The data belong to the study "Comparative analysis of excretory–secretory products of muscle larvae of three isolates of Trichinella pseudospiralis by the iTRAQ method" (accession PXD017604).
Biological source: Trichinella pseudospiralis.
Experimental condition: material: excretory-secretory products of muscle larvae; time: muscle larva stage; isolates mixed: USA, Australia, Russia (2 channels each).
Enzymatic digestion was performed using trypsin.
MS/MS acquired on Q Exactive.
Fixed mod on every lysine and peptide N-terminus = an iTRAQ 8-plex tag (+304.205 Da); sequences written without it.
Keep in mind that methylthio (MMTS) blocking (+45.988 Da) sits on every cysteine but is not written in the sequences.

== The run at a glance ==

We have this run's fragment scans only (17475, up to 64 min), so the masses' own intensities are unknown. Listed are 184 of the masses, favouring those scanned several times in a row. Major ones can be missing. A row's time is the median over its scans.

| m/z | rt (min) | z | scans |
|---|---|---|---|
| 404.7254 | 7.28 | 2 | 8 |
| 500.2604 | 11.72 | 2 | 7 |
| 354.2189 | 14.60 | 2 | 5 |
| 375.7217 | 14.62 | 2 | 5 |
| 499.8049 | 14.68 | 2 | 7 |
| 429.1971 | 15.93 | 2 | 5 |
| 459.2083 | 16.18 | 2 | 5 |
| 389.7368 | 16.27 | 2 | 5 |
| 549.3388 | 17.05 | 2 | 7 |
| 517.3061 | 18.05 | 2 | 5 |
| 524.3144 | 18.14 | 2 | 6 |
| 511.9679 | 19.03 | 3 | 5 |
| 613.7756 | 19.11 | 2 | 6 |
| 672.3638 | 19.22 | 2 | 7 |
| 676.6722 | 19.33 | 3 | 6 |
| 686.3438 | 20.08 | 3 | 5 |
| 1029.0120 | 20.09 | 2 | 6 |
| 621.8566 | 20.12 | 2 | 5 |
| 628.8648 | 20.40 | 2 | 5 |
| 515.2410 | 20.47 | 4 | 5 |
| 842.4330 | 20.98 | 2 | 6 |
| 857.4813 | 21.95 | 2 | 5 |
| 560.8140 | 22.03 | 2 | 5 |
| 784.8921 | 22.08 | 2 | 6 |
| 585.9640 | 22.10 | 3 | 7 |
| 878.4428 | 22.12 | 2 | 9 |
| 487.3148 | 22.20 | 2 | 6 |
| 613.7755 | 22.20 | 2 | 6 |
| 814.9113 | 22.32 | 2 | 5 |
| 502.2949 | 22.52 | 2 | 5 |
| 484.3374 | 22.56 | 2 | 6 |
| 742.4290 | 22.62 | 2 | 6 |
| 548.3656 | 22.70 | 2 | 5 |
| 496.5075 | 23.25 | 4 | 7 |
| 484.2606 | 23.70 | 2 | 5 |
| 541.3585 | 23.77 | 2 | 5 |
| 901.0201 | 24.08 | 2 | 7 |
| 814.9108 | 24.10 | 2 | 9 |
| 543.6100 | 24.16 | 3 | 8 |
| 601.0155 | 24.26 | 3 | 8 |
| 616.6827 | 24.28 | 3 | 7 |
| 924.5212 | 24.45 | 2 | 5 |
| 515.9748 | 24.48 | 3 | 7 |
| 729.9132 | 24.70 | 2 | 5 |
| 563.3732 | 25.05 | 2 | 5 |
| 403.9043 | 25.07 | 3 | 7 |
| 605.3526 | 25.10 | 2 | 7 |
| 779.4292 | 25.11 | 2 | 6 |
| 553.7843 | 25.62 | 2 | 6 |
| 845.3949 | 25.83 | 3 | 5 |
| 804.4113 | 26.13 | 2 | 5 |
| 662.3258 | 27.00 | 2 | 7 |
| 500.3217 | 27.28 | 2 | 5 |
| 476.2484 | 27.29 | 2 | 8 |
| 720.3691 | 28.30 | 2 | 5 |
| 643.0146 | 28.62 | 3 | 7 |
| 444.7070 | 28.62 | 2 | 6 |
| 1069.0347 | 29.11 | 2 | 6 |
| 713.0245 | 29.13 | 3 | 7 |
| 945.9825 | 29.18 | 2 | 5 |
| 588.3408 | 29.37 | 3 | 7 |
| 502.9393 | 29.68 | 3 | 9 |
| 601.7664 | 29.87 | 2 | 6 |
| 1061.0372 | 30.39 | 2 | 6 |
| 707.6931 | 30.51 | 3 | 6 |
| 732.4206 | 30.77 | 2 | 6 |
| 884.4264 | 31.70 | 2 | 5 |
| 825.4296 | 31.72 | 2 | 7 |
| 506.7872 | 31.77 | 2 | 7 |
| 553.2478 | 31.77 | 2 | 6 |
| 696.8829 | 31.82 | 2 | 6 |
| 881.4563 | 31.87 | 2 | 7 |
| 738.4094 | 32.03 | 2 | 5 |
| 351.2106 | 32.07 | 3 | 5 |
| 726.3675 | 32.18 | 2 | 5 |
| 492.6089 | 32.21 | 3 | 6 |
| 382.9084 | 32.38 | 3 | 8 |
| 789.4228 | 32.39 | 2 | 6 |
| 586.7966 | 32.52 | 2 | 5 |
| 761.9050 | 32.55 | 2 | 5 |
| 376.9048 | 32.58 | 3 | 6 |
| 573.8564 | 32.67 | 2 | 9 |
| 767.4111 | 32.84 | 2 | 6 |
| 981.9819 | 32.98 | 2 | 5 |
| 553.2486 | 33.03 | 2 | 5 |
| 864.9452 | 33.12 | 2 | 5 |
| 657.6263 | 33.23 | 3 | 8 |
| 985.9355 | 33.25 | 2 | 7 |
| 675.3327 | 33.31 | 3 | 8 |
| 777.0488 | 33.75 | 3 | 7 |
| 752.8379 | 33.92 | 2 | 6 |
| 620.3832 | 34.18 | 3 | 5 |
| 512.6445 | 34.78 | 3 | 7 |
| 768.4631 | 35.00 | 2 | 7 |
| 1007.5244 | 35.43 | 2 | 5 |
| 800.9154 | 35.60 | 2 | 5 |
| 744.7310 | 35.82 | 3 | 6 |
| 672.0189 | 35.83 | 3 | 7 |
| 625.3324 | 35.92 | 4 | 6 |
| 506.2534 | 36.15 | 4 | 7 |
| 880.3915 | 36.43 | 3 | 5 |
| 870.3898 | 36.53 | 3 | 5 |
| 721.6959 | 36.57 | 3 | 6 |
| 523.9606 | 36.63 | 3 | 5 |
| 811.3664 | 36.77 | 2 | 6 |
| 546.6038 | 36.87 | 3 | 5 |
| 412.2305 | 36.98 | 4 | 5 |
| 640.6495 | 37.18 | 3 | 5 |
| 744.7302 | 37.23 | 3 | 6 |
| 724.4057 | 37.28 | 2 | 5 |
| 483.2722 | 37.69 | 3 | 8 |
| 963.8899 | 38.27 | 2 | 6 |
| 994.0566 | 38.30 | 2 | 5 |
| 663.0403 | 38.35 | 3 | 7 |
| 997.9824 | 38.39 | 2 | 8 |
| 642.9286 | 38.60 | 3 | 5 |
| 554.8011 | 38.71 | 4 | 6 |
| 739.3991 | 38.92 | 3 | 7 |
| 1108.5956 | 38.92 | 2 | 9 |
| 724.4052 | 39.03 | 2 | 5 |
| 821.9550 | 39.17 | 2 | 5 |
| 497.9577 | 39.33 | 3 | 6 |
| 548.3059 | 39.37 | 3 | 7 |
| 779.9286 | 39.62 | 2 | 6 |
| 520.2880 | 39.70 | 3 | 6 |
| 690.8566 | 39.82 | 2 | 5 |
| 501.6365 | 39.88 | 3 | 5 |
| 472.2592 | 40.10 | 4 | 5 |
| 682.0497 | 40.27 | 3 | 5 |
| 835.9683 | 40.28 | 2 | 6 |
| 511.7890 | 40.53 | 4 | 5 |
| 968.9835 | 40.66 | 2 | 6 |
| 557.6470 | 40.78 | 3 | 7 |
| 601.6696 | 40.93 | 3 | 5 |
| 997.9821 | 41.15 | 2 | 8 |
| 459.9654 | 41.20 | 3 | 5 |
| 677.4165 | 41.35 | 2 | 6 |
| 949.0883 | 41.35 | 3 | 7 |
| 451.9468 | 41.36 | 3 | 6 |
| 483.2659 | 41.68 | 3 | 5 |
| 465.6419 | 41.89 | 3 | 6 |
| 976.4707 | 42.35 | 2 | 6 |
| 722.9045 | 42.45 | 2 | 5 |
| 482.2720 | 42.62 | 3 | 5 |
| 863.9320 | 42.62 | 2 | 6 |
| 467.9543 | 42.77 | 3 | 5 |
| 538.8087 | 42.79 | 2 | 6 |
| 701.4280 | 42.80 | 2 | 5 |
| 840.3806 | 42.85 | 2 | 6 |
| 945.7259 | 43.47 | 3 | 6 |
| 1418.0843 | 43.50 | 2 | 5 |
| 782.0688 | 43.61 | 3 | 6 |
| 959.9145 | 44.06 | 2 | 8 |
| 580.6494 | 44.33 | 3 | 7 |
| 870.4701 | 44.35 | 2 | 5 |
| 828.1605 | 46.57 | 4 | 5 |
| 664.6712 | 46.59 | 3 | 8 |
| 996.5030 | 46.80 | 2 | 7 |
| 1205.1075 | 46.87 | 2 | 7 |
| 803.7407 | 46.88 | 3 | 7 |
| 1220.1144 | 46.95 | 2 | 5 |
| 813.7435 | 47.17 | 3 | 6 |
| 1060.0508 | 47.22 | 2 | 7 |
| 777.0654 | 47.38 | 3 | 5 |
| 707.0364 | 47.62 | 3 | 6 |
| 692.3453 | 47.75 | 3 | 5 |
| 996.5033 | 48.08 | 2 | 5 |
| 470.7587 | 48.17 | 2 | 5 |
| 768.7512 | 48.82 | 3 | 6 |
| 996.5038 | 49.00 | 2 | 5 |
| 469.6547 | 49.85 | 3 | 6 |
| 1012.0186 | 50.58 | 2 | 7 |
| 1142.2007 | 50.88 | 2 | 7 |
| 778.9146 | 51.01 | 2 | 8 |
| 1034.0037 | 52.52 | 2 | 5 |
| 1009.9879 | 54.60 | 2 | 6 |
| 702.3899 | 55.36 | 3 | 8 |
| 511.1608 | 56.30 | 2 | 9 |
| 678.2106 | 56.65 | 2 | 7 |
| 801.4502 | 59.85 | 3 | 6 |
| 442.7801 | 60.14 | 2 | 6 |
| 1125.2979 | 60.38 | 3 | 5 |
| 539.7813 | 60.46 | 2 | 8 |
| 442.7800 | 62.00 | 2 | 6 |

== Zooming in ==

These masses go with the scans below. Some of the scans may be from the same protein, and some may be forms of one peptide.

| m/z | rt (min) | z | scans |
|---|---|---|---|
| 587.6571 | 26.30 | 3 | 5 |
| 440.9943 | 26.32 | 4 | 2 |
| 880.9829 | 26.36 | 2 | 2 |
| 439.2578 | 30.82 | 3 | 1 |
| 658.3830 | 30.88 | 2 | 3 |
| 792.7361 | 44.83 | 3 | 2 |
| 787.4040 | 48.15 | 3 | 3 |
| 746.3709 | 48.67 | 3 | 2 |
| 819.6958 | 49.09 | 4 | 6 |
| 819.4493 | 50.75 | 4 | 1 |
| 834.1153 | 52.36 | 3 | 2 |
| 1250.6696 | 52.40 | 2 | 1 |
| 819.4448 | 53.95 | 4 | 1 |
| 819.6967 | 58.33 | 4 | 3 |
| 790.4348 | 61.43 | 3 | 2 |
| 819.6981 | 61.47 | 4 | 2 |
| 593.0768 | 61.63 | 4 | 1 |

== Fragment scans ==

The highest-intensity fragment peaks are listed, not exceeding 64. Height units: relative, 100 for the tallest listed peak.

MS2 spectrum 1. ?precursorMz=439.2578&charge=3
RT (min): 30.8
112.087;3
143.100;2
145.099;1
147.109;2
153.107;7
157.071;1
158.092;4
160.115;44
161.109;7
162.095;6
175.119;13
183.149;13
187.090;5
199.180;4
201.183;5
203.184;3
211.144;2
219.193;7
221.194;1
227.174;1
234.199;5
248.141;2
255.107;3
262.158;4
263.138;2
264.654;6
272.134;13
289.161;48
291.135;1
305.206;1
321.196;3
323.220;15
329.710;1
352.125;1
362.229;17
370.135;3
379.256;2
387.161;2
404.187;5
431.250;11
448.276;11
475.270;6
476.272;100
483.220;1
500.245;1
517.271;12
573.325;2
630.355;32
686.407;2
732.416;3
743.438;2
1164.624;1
Explained peaks: 175.12 y1, 289.16 y2, 404.19 y3, 517.27 y4, 630.36 y5, 743.44 y6, 362.23 b1, 476.27 b2, 573.33 b3, 686.41 b4, 158.09 y1-NH3, 272.13 y2-NH3, 387.16 y3-NH3, 500.25 y4-NH3, 448.28 a2, 183.15 int PI-CO, 199.18 int IL-CO, 211.14 int PI, 227.17 int IL, 112.09 R-NH3 immonium
Suggested sequence: GNPILLDNR (99%)
From: Snake venom 5'-nucleotidase (T4D_16498, A0A0V1FTI9)

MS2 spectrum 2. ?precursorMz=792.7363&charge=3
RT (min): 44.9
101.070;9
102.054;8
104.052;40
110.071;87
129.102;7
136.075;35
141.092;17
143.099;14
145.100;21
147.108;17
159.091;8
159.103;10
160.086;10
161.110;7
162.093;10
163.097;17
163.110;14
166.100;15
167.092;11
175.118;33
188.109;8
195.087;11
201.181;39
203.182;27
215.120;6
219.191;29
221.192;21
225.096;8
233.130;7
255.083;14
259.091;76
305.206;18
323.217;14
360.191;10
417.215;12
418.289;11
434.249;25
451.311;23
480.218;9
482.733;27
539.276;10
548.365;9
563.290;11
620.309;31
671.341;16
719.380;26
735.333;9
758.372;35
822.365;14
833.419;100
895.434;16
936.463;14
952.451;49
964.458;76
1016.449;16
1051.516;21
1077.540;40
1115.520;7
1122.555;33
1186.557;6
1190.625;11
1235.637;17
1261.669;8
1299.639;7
Explained peaks: 175.12 y1, 735.33 y6, 822.37 y7, 480.22 y8++, 1016.45 y9, 1115.52 y10, 1186.56 y11, 1299.64 y12, 434.25 b1, 563.29 b2, 620.31 b3, 719.38 b4, 833.42 b5, 964.46 b6, 1077.54 b7, 1190.63 b8, 1261.67 b9, 671.34 y6-CH4SO, 758.37 y7-CH4SO, 952.45 y9-CH4SO, 1051.52 y10-CH4SO, 1122.56 y11-CH4SO, 1235.64 y12-CH4SO, 936.46 a6, 167.09 int GH-CO, 195.09 int GH, 225.10 int HS, 101.07 Q immonium, 102.05 E immonium, 104.05 M immonium, 110.07 H immonium, 305.21 intact tag
Suggested sequence: EEGVNMIIAVGHSGIQM(+15.99)DR (99%)
From: Snake venom 5'-nucleotidase (T4D_16498, A0A0V1FTI9)

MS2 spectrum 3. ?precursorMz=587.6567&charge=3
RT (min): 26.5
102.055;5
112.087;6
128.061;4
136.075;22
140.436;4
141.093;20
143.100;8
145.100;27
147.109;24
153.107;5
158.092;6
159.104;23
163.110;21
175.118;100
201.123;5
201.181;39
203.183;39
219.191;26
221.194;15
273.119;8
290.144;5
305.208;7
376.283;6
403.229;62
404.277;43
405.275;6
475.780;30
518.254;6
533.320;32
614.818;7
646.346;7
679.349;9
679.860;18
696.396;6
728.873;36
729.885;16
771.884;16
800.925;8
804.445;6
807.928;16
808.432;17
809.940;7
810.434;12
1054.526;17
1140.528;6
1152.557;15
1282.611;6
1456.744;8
Explained peaks: 175.12 y1, 290.14 y2, 403.23 y3, 518.25 y4, 475.78 y5++, 614.82 y7++, 679.35 y8++, 404.28 b1, 533.32 b2, 158.09 y1-NH3, 273.12 y2-NH3, 376.28 a1, 102.06 E immonium, 112.09 R-NH3 immonium, 136.08 Y immonium, 305.21 intact tag
Suggested sequence: VEYDKDLDR (99%)
From: Snake venom 5'-nucleotidase (T4D_16498, A0A0V1FTI9)

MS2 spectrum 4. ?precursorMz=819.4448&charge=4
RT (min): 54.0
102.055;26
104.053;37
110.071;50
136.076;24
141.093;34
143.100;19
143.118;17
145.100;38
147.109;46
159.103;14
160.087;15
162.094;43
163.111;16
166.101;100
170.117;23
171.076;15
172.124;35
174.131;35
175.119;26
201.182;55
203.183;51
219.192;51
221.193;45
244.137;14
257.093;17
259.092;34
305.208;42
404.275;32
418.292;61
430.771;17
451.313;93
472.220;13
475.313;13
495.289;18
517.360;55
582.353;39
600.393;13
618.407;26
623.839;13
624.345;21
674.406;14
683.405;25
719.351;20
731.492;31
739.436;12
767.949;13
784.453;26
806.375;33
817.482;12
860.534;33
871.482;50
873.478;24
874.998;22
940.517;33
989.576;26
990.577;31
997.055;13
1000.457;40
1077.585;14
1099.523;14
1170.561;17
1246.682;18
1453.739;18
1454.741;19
Explained peaks: 175.12 y1, 719.35 y6, 806.38 y7, 472.22 y8++, 1000.46 y9, 1099.52 y10, 1170.56 y11, 404.28 b1, 475.31 b2, 674.41 b4, 739.44 b8++, 767.95 b9++, 817.48 b10++, 102.06 E immonium, 104.05 M immonium, 110.07 H immonium, 305.21 intact tag
Suggested sequence: VAAQLKEEGVNMIIAVGHSGIQMDR (99%)
From: Snake venom 5'-nucleotidase (T4D_16498, A0A0V1FTI9)
Likely interfering peptide: LVTLEESSTMGISTTM(+15.99)K (3+, m/z 818.11): 451.31 y1, 517.36 b2, 618.41 b3, 731.49 b4, 860.53 b5, 989.58 b6

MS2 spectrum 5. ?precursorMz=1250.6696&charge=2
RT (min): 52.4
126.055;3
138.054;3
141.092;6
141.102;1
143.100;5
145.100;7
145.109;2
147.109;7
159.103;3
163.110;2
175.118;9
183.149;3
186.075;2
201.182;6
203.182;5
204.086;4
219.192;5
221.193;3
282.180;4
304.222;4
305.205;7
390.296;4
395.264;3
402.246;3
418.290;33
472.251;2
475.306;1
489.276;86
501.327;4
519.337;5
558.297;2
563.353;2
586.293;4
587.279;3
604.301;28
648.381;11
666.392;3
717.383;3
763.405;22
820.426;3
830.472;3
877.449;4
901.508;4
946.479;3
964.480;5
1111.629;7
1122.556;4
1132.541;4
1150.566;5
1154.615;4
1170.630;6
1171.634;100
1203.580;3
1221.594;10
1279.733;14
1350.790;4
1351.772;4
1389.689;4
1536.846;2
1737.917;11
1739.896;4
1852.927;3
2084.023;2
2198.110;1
Explained peaks: 175.12 y1, 402.25 y4, 489.28 y5, 604.30 y6, 717.38 y7, 830.47 y8, 901.51 y9, 1111.63 y11, 1279.73 y13, 1350.79 y14, 1536.85 y15, 1737.92 y18, 1852.93 y19, 418.29 b1, 519.34 b2, 648.38 b3, 763.41 b4, 820.43 b5, 877.45 b6, 964.48 b7, 1150.57 b8, 1221.59 b9, 1389.69 b11, 472.25 y5-NH3, 586.29 y6-H2O, 587.28 y6-NH3, 501.33 b2-H2O, 946.48 b7-H2O, 1132.54 b8-H2O, 1203.58 b9-H2O, 390.30 a1, 282.18 int API, 395.26 int PIAL, 563.35 int PAPIAL
Suggested sequence: LTEN(+0.98)GGSWAPAPIALIN(+0.98)SGGIR (99%)
From: Snake venom 5'-nucleotidase (T4D_16498, A0A0V1FTI9)

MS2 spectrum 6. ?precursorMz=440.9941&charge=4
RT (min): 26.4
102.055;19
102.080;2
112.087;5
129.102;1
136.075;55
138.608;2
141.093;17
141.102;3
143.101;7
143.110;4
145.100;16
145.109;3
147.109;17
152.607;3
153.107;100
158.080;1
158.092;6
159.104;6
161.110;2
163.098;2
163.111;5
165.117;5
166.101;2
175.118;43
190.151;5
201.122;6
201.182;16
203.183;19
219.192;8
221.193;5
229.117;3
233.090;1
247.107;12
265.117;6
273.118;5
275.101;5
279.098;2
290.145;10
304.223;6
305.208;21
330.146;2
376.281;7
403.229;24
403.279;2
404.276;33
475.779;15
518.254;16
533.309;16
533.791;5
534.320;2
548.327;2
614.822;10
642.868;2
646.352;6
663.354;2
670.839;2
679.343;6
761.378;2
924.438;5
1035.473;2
Same neutral mass as scan 3, in a different charge state and at about the same time. Recurring here: scan 3's b1, y1, y2, y3, y4, y5++, y7++ and y8++.
Explained peaks: 175.12 y1, 290.15 y2, 403.23 y3, 518.25 y4, 475.78 y5++, 614.82 y7++, 679.34 y8++, 404.28 b1, 158.09 y1-NH3, 273.12 y2-NH3, 670.84 y8-NH3++, 376.28 a1, 663.35 int DKD, 102.06 E immonium, 112.09 R-NH3 immonium, 136.08 Y immonium
Suggested sequence: VEYDKDLDR (99%)
From: Snake venom 5'-nucleotidase (T4D_16498, A0A0V1FTI9)

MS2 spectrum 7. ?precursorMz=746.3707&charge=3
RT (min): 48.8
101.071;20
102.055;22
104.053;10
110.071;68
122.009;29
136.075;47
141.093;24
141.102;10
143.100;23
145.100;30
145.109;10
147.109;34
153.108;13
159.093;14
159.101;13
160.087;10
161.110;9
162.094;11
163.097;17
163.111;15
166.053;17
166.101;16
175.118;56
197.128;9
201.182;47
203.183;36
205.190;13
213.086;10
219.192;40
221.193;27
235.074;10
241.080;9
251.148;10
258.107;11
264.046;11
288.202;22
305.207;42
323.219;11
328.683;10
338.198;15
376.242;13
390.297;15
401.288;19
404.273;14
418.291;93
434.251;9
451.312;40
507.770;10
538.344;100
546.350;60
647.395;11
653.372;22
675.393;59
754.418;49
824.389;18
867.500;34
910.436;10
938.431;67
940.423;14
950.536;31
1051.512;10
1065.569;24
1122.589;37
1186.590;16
Explained peaks: 175.12 y1, 288.20 y2, 401.29 y3, 538.34 y4, 653.37 y5, 754.42 y6, 867.50 y7, 434.25 y7++, 507.77 y8++, 1186.59 y10, 418.29 b1, 546.35 b2, 675.39 b3, 824.39 b4, 938.43 b5, 1051.51 b6, 950.54 y8-CH4SO, 1065.57 y9-CH4SO, 1122.59 y10-CH4SO, 390.30 a1, 647.40 a3, 910.44 a5, 251.15 int HL, 258.11 int QE, 264.05 int CN, 101.07 Q immonium, 102.06 E immonium, 104.05 M immonium, 110.07 H immonium
Suggested sequence: LQECNLGN(+0.98)M(+15.99)LTDHLIR (90%)
From: Snake venom 5'-nucleotidase (T4D_16498, A0A0V1FTI9)

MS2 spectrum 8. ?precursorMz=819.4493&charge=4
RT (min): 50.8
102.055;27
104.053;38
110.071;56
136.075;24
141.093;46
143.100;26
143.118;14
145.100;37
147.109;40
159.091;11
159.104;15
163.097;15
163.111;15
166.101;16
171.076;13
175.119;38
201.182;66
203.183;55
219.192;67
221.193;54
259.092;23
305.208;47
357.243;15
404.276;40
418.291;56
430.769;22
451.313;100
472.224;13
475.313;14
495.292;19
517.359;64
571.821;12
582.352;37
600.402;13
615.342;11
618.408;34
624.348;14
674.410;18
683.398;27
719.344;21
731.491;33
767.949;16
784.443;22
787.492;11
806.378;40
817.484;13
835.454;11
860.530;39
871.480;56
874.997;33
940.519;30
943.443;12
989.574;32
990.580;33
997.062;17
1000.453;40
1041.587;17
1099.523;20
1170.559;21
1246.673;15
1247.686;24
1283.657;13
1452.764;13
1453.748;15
Same precursor as scan 4, but 3 min earlier. Recurring here: that scan's b10++, y1, y6, y7, y8++, y9, y10 and y11.
Explained peaks: 175.12 y1, 719.34 y6, 806.38 y7, 943.44 y8, 472.22 y8++, 1000.45 y9, 1099.52 y10, 1170.56 y11, 1283.66 y12, 404.28 b1, 475.31 b2, 674.41 b4, 787.49 b5, 767.95 b9++, 817.48 b10++, 102.06 E immonium, 104.05 M immonium, 110.07 H immonium
Suggested sequence: VAAQLKEEGVNMIIAVGHSGIQMDR (99%)
From: Snake venom 5'-nucleotidase (T4D_16498, A0A0V1FTI9)

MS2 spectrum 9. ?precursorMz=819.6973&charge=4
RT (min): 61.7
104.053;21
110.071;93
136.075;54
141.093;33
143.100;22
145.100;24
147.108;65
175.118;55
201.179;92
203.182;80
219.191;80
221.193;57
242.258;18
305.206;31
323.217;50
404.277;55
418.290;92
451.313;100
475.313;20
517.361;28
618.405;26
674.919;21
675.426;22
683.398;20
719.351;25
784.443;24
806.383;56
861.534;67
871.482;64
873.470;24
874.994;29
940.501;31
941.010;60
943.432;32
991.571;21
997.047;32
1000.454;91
Compared with scan 8, this peptide measures about 0.99 Da heavier. Shared peaks include that scan's b1, b2, y1, y6, y7, y8 and y9.
Explained peaks: 175.12 y1, 719.35 y6, 806.38 y7, 943.43 y8, 1000.45 y9, 404.28 b1, 475.31 b2, 674.92 b7++, 874.99 b11++, 997.05 b13++, 675.43 int LKE, 104.05 M immonium, 110.07 H immonium
Suggested sequence: VAAQLKEEGVN(+0.98)MIIAVGHSGIQMDR (85%)
From: Snake venom 5'-nucleotidase (T4D_16498, A0A0V1FTI9)

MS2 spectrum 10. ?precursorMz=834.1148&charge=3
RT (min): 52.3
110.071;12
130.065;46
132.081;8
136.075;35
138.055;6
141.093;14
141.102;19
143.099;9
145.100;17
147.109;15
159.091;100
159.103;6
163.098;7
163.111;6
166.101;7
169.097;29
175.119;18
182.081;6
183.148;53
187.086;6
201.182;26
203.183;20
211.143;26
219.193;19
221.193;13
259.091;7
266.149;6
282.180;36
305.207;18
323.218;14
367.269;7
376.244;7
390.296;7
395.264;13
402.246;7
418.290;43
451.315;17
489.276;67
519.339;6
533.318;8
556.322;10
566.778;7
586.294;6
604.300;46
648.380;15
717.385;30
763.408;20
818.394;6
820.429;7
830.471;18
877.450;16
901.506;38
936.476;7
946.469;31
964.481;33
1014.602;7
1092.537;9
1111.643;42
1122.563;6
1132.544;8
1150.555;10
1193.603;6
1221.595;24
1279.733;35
The same neutral mass as scan 5, at another charge and at about the same time. Recurring here: scan 5's y4, y5, y6, y7, y8, y9, y11 and y13.
Explained peaks: 175.12 y1, 402.25 y4, 489.28 y5, 604.30 y6, 717.39 y7, 830.47 y8, 901.51 y9, 1014.60 y10, 1111.64 y11, 556.32 y11++, 1279.73 y13, 418.29 b1, 519.34 b2, 648.38 b3, 763.41 b4, 820.43 b5, 877.45 b6, 964.48 b7, 1150.56 b8, 1221.60 b9, 586.29 y6-H2O, 946.47 b7-H2O, 1132.54 b8-H2O, 390.30 a1, 1122.56 a8, 1193.60 a9, 141.10 int AP-CO, 169.10 int AP, 183.15 int PI-CO, 211.14 int PI, 266.15 int PAP, 282.18 int API, 395.26 int PIAL, 159.09 W immonium
Suggested sequence: LTEN(+0.98)GGSWAPAPIALIN(+0.98)SGGIR (99%)
From: Snake venom 5'-nucleotidase (T4D_16498, A0A0V1FTI9)

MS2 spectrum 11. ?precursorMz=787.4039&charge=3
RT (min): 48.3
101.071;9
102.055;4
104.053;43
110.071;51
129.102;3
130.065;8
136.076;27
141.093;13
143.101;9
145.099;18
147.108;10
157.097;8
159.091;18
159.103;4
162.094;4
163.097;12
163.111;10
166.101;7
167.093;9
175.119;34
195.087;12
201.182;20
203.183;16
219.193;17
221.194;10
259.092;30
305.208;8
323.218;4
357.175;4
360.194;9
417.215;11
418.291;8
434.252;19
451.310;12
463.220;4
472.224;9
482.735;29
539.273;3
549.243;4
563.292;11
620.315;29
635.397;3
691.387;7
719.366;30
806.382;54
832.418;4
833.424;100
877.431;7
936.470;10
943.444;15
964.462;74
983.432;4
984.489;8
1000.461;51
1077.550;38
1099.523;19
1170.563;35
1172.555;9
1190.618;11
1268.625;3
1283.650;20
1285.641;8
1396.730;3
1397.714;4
Compared with scan 2, the neutral mass is about 16.00 Da lighter. The peaks in common include scan 2's b1, b2, b3, b5, b6, b7, b8 and y1. Moved by the same mass, divided by the ion's charge: that scan's y7 to 806.38, y8++ to 472.22, y9 to 1000.46, y10 to 1099.52, y11 to 1170.56.
Explained peaks: 175.12 y1, 549.24 y4, 806.38 y7, 943.44 y8, 472.22 y8++, 1000.46 y9, 1099.52 y10, 1170.56 y11, 1283.65 y12, 1396.73 y13, 434.25 b1, 563.29 b2, 620.32 b3, 833.42 b5, 964.46 b6, 1077.55 b7, 1190.62 b8, 463.22 y8-H2O++, 983.43 y9-NH3, 936.47 a6, 129.10 int GV-CO, 157.10 int GV, 167.09 int GH-CO, 195.09 int GH, 101.07 Q immonium, 102.06 E immonium, 104.05 M immonium, 110.07 H immonium
Suggested sequence: EEGVNMIIAVGHSGIQMDR (99%)
From: Snake venom 5'-nucleotidase (T4D_16498, A0A0V1FTI9)

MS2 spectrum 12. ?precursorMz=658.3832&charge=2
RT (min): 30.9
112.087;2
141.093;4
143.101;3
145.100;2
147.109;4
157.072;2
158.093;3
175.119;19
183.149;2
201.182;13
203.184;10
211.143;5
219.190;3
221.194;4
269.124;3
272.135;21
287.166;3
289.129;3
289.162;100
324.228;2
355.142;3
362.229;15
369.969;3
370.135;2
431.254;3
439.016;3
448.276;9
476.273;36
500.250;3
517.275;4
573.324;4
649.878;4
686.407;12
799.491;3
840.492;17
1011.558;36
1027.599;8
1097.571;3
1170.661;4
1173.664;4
Same neutral mass as scan 1, in a different charge state and at about the same time. The peaks in common include that scan's b1, b2, b3, b4, y1, y2 and y4.
Explained peaks: 175.12 y1, 289.16 y2, 517.28 y4, 840.49 y7, 362.23 b1, 476.27 b2, 573.32 b3, 686.41 b4, 799.49 b5, 1027.60 b7, 158.09 y1-NH3, 272.14 y2-NH3, 500.25 y4-NH3, 448.28 a2, 649.88 precursor-NH3++, 183.15 int PI-CO, 211.14 int PI, 112.09 R-NH3 immonium
Suggested sequence: GNPILLDNR (99%)
From: Snake venom 5'-nucleotidase (T4D_16498, A0A0V1FTI9)

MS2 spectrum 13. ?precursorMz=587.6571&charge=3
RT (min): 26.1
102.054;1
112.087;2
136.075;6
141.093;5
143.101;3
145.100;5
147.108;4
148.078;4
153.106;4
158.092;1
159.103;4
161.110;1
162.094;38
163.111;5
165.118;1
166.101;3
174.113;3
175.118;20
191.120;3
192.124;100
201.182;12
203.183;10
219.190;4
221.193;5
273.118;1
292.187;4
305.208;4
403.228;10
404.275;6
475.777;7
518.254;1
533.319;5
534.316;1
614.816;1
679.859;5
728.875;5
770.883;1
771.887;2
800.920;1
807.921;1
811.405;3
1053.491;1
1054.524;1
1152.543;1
The same precursor as scan 3 and at about the same time. The peaks in common include scan 3's b1, b2, y1, y3, y4, y5++ and y7++.
Explained peaks: 175.12 y1, 403.23 y3, 518.25 y4, 475.78 y5++, 614.82 y7++, 404.28 b1, 533.32 b2, 811.41 b4, 679.86 b6++, 158.09 y1-NH3, 273.12 y2-NH3, 102.05 E immonium, 112.09 R-NH3 immonium, 136.08 Y immonium, 305.21 intact tag
Suggested sequence: VEYDKDLDR (99%)
From: Snake venom 5'-nucleotidase (T4D_16498, A0A0V1FTI9)

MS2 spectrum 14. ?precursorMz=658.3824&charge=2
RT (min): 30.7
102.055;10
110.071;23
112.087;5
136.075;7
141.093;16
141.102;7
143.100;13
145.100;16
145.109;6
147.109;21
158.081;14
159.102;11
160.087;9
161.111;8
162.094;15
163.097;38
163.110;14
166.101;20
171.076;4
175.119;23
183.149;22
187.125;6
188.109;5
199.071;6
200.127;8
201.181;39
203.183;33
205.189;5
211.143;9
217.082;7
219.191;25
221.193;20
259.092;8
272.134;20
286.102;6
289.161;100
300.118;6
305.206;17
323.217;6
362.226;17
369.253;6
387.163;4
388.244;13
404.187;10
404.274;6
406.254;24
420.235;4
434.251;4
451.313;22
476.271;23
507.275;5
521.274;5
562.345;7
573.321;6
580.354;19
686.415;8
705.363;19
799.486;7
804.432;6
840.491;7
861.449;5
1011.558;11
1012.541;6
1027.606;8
The same neutral mass as scan 1, at another charge and at about the same time. Shared peaks include that scan's b2, b3, b4, y1, y2 and y3.
Explained peaks: 175.12 y1, 289.16 y2, 404.19 y3, 840.49 y7, 476.27 b2, 573.32 b3, 686.42 b4, 799.49 b5, 1027.61 b7, 272.13 y2-NH3, 387.16 y3-NH3, 112.09 R-NH3 immonium
Suggested sequence: GNPILLDNR (99%)
From: Snake venom 5'-nucleotidase (T4D_16498, A0A0V1FTI9)

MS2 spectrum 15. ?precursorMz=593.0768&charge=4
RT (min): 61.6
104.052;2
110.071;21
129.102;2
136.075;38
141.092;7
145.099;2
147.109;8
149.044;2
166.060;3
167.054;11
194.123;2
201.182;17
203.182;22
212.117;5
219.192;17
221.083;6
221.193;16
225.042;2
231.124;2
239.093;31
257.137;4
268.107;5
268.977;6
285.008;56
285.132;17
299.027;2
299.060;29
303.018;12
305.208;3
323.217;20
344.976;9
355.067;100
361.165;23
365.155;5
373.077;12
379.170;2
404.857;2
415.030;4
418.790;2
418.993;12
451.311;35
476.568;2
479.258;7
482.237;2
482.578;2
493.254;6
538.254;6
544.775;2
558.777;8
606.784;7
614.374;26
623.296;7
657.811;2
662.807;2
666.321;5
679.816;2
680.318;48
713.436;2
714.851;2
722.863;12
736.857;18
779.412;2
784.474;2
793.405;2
Explained peaks: 451.31 y1, 614.37 y2, 713.44 y3, 784.47 y4, 493.25 b6++, 558.78 b7++, 623.30 b8++, 680.32 b9++, 736.86 b10++, 793.41 b11++, 104.05 M immonium, 110.07 H immonium, 136.08 Y immonium, 305.21 intact tag
Suggested sequence: FHASTHMENILAVYK (99%)
From: Snake venom 5'-nucleotidase (T4D_16498, A0A0V1FTI9)

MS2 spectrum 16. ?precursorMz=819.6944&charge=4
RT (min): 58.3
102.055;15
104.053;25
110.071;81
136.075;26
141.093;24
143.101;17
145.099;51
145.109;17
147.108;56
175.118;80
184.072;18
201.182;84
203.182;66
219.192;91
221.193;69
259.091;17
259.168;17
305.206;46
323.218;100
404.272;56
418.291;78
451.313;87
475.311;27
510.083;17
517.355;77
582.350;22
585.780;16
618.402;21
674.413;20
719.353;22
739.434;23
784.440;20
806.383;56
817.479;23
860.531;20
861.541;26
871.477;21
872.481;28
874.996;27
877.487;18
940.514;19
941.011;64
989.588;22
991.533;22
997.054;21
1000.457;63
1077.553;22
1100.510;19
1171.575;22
The same precursor as scan 9, but 3 min earlier. The peaks in common include scan 9's b1, b2, b11++, b13++, y1, y6, y7 and y9.
Explained peaks: 175.12 y1, 719.35 y6, 806.38 y7, 1000.46 y9, 585.78 y11++, 404.27 b1, 475.31 b2, 674.41 b4, 739.43 b8++, 817.48 b10++, 875.00 b11++, 940.51 b12++, 997.05 b13++, 102.06 E immonium, 104.05 M immonium, 110.07 H immonium
Suggested sequence: VAAQLKEEGVN(+0.98)MIIAVGHSGIQMDR (95%)
From: Snake venom 5'-nucleotidase (T4D_16498, A0A0V1FTI9)

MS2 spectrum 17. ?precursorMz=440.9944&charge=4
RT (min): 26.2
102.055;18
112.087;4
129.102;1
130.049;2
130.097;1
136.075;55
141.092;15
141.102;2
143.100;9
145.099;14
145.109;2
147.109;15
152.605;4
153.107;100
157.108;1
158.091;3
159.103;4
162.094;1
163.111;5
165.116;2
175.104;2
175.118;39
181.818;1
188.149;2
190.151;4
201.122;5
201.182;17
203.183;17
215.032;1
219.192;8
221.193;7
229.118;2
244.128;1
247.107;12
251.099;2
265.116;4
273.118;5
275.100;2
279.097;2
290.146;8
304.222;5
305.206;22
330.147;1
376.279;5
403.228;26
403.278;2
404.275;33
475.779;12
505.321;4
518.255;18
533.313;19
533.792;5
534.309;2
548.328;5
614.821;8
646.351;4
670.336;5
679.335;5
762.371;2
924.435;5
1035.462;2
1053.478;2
The same neutral mass as scan 3, at another charge and at about the same time. Shared peaks include that scan's b2, y1, y2, y3, y4, y5++, y7++ and y8++.
Explained peaks: 175.12 y1, 290.15 y2, 403.23 y3, 518.26 y4, 475.78 y5++, 614.82 y7++, 679.34 y8++, 404.28 b1, 533.31 b2, 157.11 y1-H2O, 158.09 y1-NH3, 273.12 y2-NH3, 670.34 y8-H2O++, 376.28 a1, 505.32 a2, 201.12 int DL-CO, 229.12 int DL, 251.10 int YD-CO, 279.10 int YD, 548.33 int DK, 102.06 E immonium, 112.09 R-NH3 immonium, 136.08 Y immonium
Suggested sequence: VEYDKDLDR (99%)
From: Snake venom 5'-nucleotidase (T4D_16498, A0A0V1FTI9)

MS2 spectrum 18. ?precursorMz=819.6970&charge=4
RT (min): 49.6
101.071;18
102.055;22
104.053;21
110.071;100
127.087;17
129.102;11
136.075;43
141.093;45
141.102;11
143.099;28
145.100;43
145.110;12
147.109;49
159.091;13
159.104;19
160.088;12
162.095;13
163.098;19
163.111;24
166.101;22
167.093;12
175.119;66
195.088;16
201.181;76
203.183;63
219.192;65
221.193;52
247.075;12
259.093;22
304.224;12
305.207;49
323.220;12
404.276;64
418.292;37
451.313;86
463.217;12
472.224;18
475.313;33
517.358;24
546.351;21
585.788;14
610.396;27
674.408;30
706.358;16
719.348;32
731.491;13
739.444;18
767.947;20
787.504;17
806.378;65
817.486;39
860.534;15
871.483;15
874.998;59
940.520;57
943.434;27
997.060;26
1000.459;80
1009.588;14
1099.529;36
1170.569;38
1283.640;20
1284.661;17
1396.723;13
The same precursor as scan 9, but 12 min earlier. Recurring here: scan 9's b2, b11++, b13++, y1, y6, y7, y8 and y9.
Explained peaks: 175.12 y1, 719.35 y6, 806.38 y7, 943.43 y8, 472.22 y8++, 1000.46 y9, 1099.53 y10, 1170.57 y11, 585.79 y11++, 1283.64 y12, 1396.72 y13, 404.28 b1, 475.31 b2, 546.35 b3, 674.41 b4, 787.50 b5, 610.40 b6++, 739.44 b8++, 767.95 b9++, 817.49 b10++, 875.00 b11++, 940.52 b12++, 997.06 b13++, 463.22 y8-H2O++, 167.09 int GH-CO, 195.09 int GH, 247.08 int N(+0.98)M, 259.09 int EE, 101.07 Q immonium, 102.06 E immonium, 104.05 M immonium, 110.07 H immonium
Suggested sequence: VAAQLKEEGVN(+0.98)MIIAVGHSGIQMDR (98%)
From: Snake venom 5'-nucleotidase (T4D_16498, A0A0V1FTI9)

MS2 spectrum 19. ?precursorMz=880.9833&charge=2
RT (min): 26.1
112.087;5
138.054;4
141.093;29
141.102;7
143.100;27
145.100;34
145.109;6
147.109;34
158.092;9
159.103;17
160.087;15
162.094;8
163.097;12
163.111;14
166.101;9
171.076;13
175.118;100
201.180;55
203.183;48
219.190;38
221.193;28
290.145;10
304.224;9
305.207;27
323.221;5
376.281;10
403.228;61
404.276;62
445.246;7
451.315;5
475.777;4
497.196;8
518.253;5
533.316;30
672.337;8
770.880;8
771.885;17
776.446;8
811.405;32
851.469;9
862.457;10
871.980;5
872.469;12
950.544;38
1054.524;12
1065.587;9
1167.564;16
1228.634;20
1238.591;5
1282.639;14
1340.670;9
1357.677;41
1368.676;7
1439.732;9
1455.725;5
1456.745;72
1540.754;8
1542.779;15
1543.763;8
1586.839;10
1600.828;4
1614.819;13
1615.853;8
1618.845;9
Same neutral mass as scan 13, at another charge and at about the same time. Recurring here: that scan's b1, b2, b4, y1, y3, y4 and y5++.
Explained peaks: 175.12 y1, 290.15 y2, 403.23 y3, 518.25 y4, 950.54 y5, 475.78 y5++, 1065.59 y6, 1228.63 y7, 1357.68 y8, 404.28 b1, 533.32 b2, 811.41 b4, 1586.84 b8, 158.09 y1-NH3, 1340.67 y8-NH3, 376.28 a1, 871.98 precursor-H2O++, 872.47 precursor-NH3++, 112.09 R-NH3 immonium, 305.21 intact tag
Suggested sequence: VEYDKDLDR (99%)
From: Snake venom 5'-nucleotidase (T4D_16498, A0A0V1FTI9)

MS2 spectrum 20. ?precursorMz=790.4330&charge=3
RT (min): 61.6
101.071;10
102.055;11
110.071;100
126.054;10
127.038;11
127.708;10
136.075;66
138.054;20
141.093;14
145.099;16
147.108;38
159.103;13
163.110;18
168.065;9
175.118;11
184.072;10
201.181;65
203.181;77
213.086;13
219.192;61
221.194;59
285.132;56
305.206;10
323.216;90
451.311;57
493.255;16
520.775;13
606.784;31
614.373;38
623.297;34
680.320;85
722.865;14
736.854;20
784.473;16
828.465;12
Same neutral mass as scan 15, at another charge and at about the same time. Recurring here: that scan's b6++, b8++, b9++, b10++, y1, y2 and y4.
Explained peaks: 451.31 y1, 614.37 y2, 784.47 y4, 493.26 b6++, 623.30 b8++, 680.32 b9++, 736.85 b10++, 102.06 E immonium, 110.07 H immonium, 136.08 Y immonium, 305.21 intact tag
Suggested sequence: FHASTHMENILAVYK (99%)
From: Snake venom 5'-nucleotidase (T4D_16498, A0A0V1FTI9)

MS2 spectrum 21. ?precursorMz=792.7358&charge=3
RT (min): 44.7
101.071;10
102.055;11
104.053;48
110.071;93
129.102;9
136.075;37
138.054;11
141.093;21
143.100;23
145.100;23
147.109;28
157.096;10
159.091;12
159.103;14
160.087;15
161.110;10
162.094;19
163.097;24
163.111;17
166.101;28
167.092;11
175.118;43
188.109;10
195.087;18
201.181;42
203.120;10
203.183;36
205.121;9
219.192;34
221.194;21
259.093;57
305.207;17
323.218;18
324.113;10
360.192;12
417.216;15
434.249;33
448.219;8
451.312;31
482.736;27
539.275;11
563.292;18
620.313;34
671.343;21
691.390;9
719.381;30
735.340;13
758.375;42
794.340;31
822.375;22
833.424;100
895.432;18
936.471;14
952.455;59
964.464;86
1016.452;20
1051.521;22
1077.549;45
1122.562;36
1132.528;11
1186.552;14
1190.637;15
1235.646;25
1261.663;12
The same precursor as scan 2 and at about the same time. Recurring here: that scan's b7, b8, b9, y1, y6, y7, y9 and y11.
Explained peaks: 175.12 y1, 735.34 y6, 822.38 y7, 1016.45 y9, 1186.55 y11, 434.25 b1, 563.29 b2, 620.31 b3, 719.38 b4, 833.42 b5, 964.46 b6, 1077.55 b7, 1190.64 b8, 1261.66 b9, 671.34 y6-CH4SO, 758.38 y7-CH4SO, 895.43 y8-CH4SO, 952.46 y9-CH4SO, 1051.52 y10-CH4SO, 1122.56 y11-CH4SO, 1235.65 y12-CH4SO, 691.39 a4, 936.47 a6, 101.07 Q immonium, 102.06 E immonium, 104.05 M immonium, 110.07 H immonium
Suggested sequence: EEGVNMIIAVGHSGIQM(+15.99)DR (99%)
From: Snake venom 5'-nucleotidase (T4D_16498, A0A0V1FTI9)

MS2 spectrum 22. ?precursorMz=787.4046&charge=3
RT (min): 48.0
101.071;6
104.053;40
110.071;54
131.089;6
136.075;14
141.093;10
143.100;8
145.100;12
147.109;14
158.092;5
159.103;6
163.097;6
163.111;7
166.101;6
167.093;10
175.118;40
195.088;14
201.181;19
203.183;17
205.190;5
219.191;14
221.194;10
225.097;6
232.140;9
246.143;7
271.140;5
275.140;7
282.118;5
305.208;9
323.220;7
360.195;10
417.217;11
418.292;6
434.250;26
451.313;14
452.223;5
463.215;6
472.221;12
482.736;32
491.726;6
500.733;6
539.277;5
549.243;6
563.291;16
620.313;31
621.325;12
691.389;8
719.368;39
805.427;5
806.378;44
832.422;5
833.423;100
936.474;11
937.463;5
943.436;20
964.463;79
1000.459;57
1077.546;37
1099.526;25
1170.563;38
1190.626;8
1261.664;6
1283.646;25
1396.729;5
The same precursor as scan 11 and at about the same time. Shared peaks include that scan's y7, y8, y8++, y9, y10, y11, y12 and y13.
Explained peaks: 175.12 y1, 549.24 y4, 806.38 y7, 943.44 y8, 472.22 y8++, 1000.46 y9, 500.73 y9++, 1099.53 y10, 1170.56 y11, 1283.65 y12, 1396.73 y13, 434.25 b1, 563.29 b2, 620.31 b3, 833.42 b5, 964.46 b6, 1077.55 b7, 1190.63 b8, 1261.66 b9, 158.09 y1-NH3, 463.22 y8-H2O++, 491.73 y9-H2O++, 805.43 a5, 936.47 a6, 167.09 int GH-CO, 195.09 int GH, 225.10 int HS, 271.14 int GVN, 282.12 int GHS, 101.07 Q immonium, 104.05 M immonium, 110.07 H immonium
Suggested sequence: EEGVNMIIAVGHSGIQMDR (99%)
From: Snake venom 5'-nucleotidase (T4D_16498, A0A0V1FTI9)

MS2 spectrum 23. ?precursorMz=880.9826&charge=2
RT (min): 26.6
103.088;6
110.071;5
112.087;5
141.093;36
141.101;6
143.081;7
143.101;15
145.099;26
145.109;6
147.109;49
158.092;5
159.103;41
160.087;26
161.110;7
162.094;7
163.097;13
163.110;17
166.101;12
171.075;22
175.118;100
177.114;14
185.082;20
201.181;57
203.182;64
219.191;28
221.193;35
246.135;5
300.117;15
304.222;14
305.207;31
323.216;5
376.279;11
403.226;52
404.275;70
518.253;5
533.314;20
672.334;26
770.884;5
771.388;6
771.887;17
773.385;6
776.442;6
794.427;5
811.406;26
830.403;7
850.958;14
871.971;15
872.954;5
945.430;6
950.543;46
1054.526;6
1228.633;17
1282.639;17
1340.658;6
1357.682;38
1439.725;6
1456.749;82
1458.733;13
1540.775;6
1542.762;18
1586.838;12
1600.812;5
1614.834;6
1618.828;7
The same neutral mass as scan 13, in a different charge state and at about the same time. The peaks in common include scan 13's b1, b2, b4, y1, y3 and y4.
Explained peaks: 175.12 y1, 403.23 y3, 518.25 y4, 950.54 y5, 1228.63 y7, 1357.68 y8, 404.28 b1, 533.31 b2, 811.41 b4, 1586.84 b8, 158.09 y1-NH3, 1340.66 y8-NH3, 376.28 a1, 871.97 precursor-H2O++, 776.44 int DKDL, 112.09 R-NH3 immonium
Suggested sequence: VEYDKDLDR (99%)
From: Snake venom 5'-nucleotidase (T4D_16498, A0A0V1FTI9)

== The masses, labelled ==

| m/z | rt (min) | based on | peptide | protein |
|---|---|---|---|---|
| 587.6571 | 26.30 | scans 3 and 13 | VEYDKDLDR | Snake venom 5'-nucleotidase (A0A0V1FTI9) |
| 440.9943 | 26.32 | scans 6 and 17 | VEYDKDLDR | Snake venom 5'-nucleotidase (A0A0V1FTI9) |
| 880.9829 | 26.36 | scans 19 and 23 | VEYDKDLDR | Snake venom 5'-nucleotidase (A0A0V1FTI9) |
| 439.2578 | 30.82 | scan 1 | GNPILLDNR | Snake venom 5'-nucleotidase (A0A0V1FTI9) |
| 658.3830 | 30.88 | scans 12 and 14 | GNPILLDNR | Snake venom 5'-nucleotidase (A0A0V1FTI9) |
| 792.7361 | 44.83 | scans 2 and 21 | EEGVNMIIAVGHSGIQM(+15.99)DR | Snake venom 5'-nucleotidase (A0A0V1FTI9) |
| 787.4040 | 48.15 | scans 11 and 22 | EEGVNMIIAVGHSGIQMDR | Snake venom 5'-nucleotidase (A0A0V1FTI9) |
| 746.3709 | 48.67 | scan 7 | LQECNLGN(+0.98)M(+15.99)LTDHLIR | Snake venom 5'-nucleotidase (A0A0V1FTI9) |
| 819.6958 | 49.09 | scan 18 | VAAQLKEEGVN(+0.98)MIIAVGHSGIQMDR | Snake venom 5'-nucleotidase (A0A0V1FTI9) |
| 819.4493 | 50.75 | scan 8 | VAAQLKEEGVNMIIAVGHSGIQMDR | Snake venom 5'-nucleotidase (A0A0V1FTI9) |
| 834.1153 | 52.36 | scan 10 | LTEN(+0.98)GGSWAPAPIALIN(+0.98)SGGIR | Snake venom 5'-nucleotidase (A0A0V1FTI9) |
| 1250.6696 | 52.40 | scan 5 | LTEN(+0.98)GGSWAPAPIALIN(+0.98)SGGIR | Snake venom 5'-nucleotidase (A0A0V1FTI9) |
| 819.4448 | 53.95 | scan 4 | VAAQLKEEGVNMIIAVGHSGIQMDR | Snake venom 5'-nucleotidase (A0A0V1FTI9) |
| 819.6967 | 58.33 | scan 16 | VAAQLKEEGVN(+0.98)MIIAVGHSGIQMDR | Snake venom 5'-nucleotidase (A0A0V1FTI9) |
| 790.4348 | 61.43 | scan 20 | FHASTHMENILAVYK | Snake venom 5'-nucleotidase (A0A0V1FTI9) |
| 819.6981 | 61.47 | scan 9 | VAAQLKEEGVN(+0.98)MIIAVGHSGIQMDR | Snake venom 5'-nucleotidase (A0A0V1FTI9) |
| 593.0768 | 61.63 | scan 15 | FHASTHMENILAVYK | Snake venom 5'-nucleotidase (A0A0V1FTI9) |

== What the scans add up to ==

- Scans 1, 2, 3, 4, 5, 6, 7, 8, 9, 10, 11, 12, 13, 14, 15, 16, 17, 18, 19, 20, 21, 22 and 23: 7 peptides of Snake venom 5'-nucleotidase (T4D_16498, A0A0V1FTI9). These scans cover residues 197-221, 285-293, 299-322, 349-364 and 374-395 of its 1071 residues.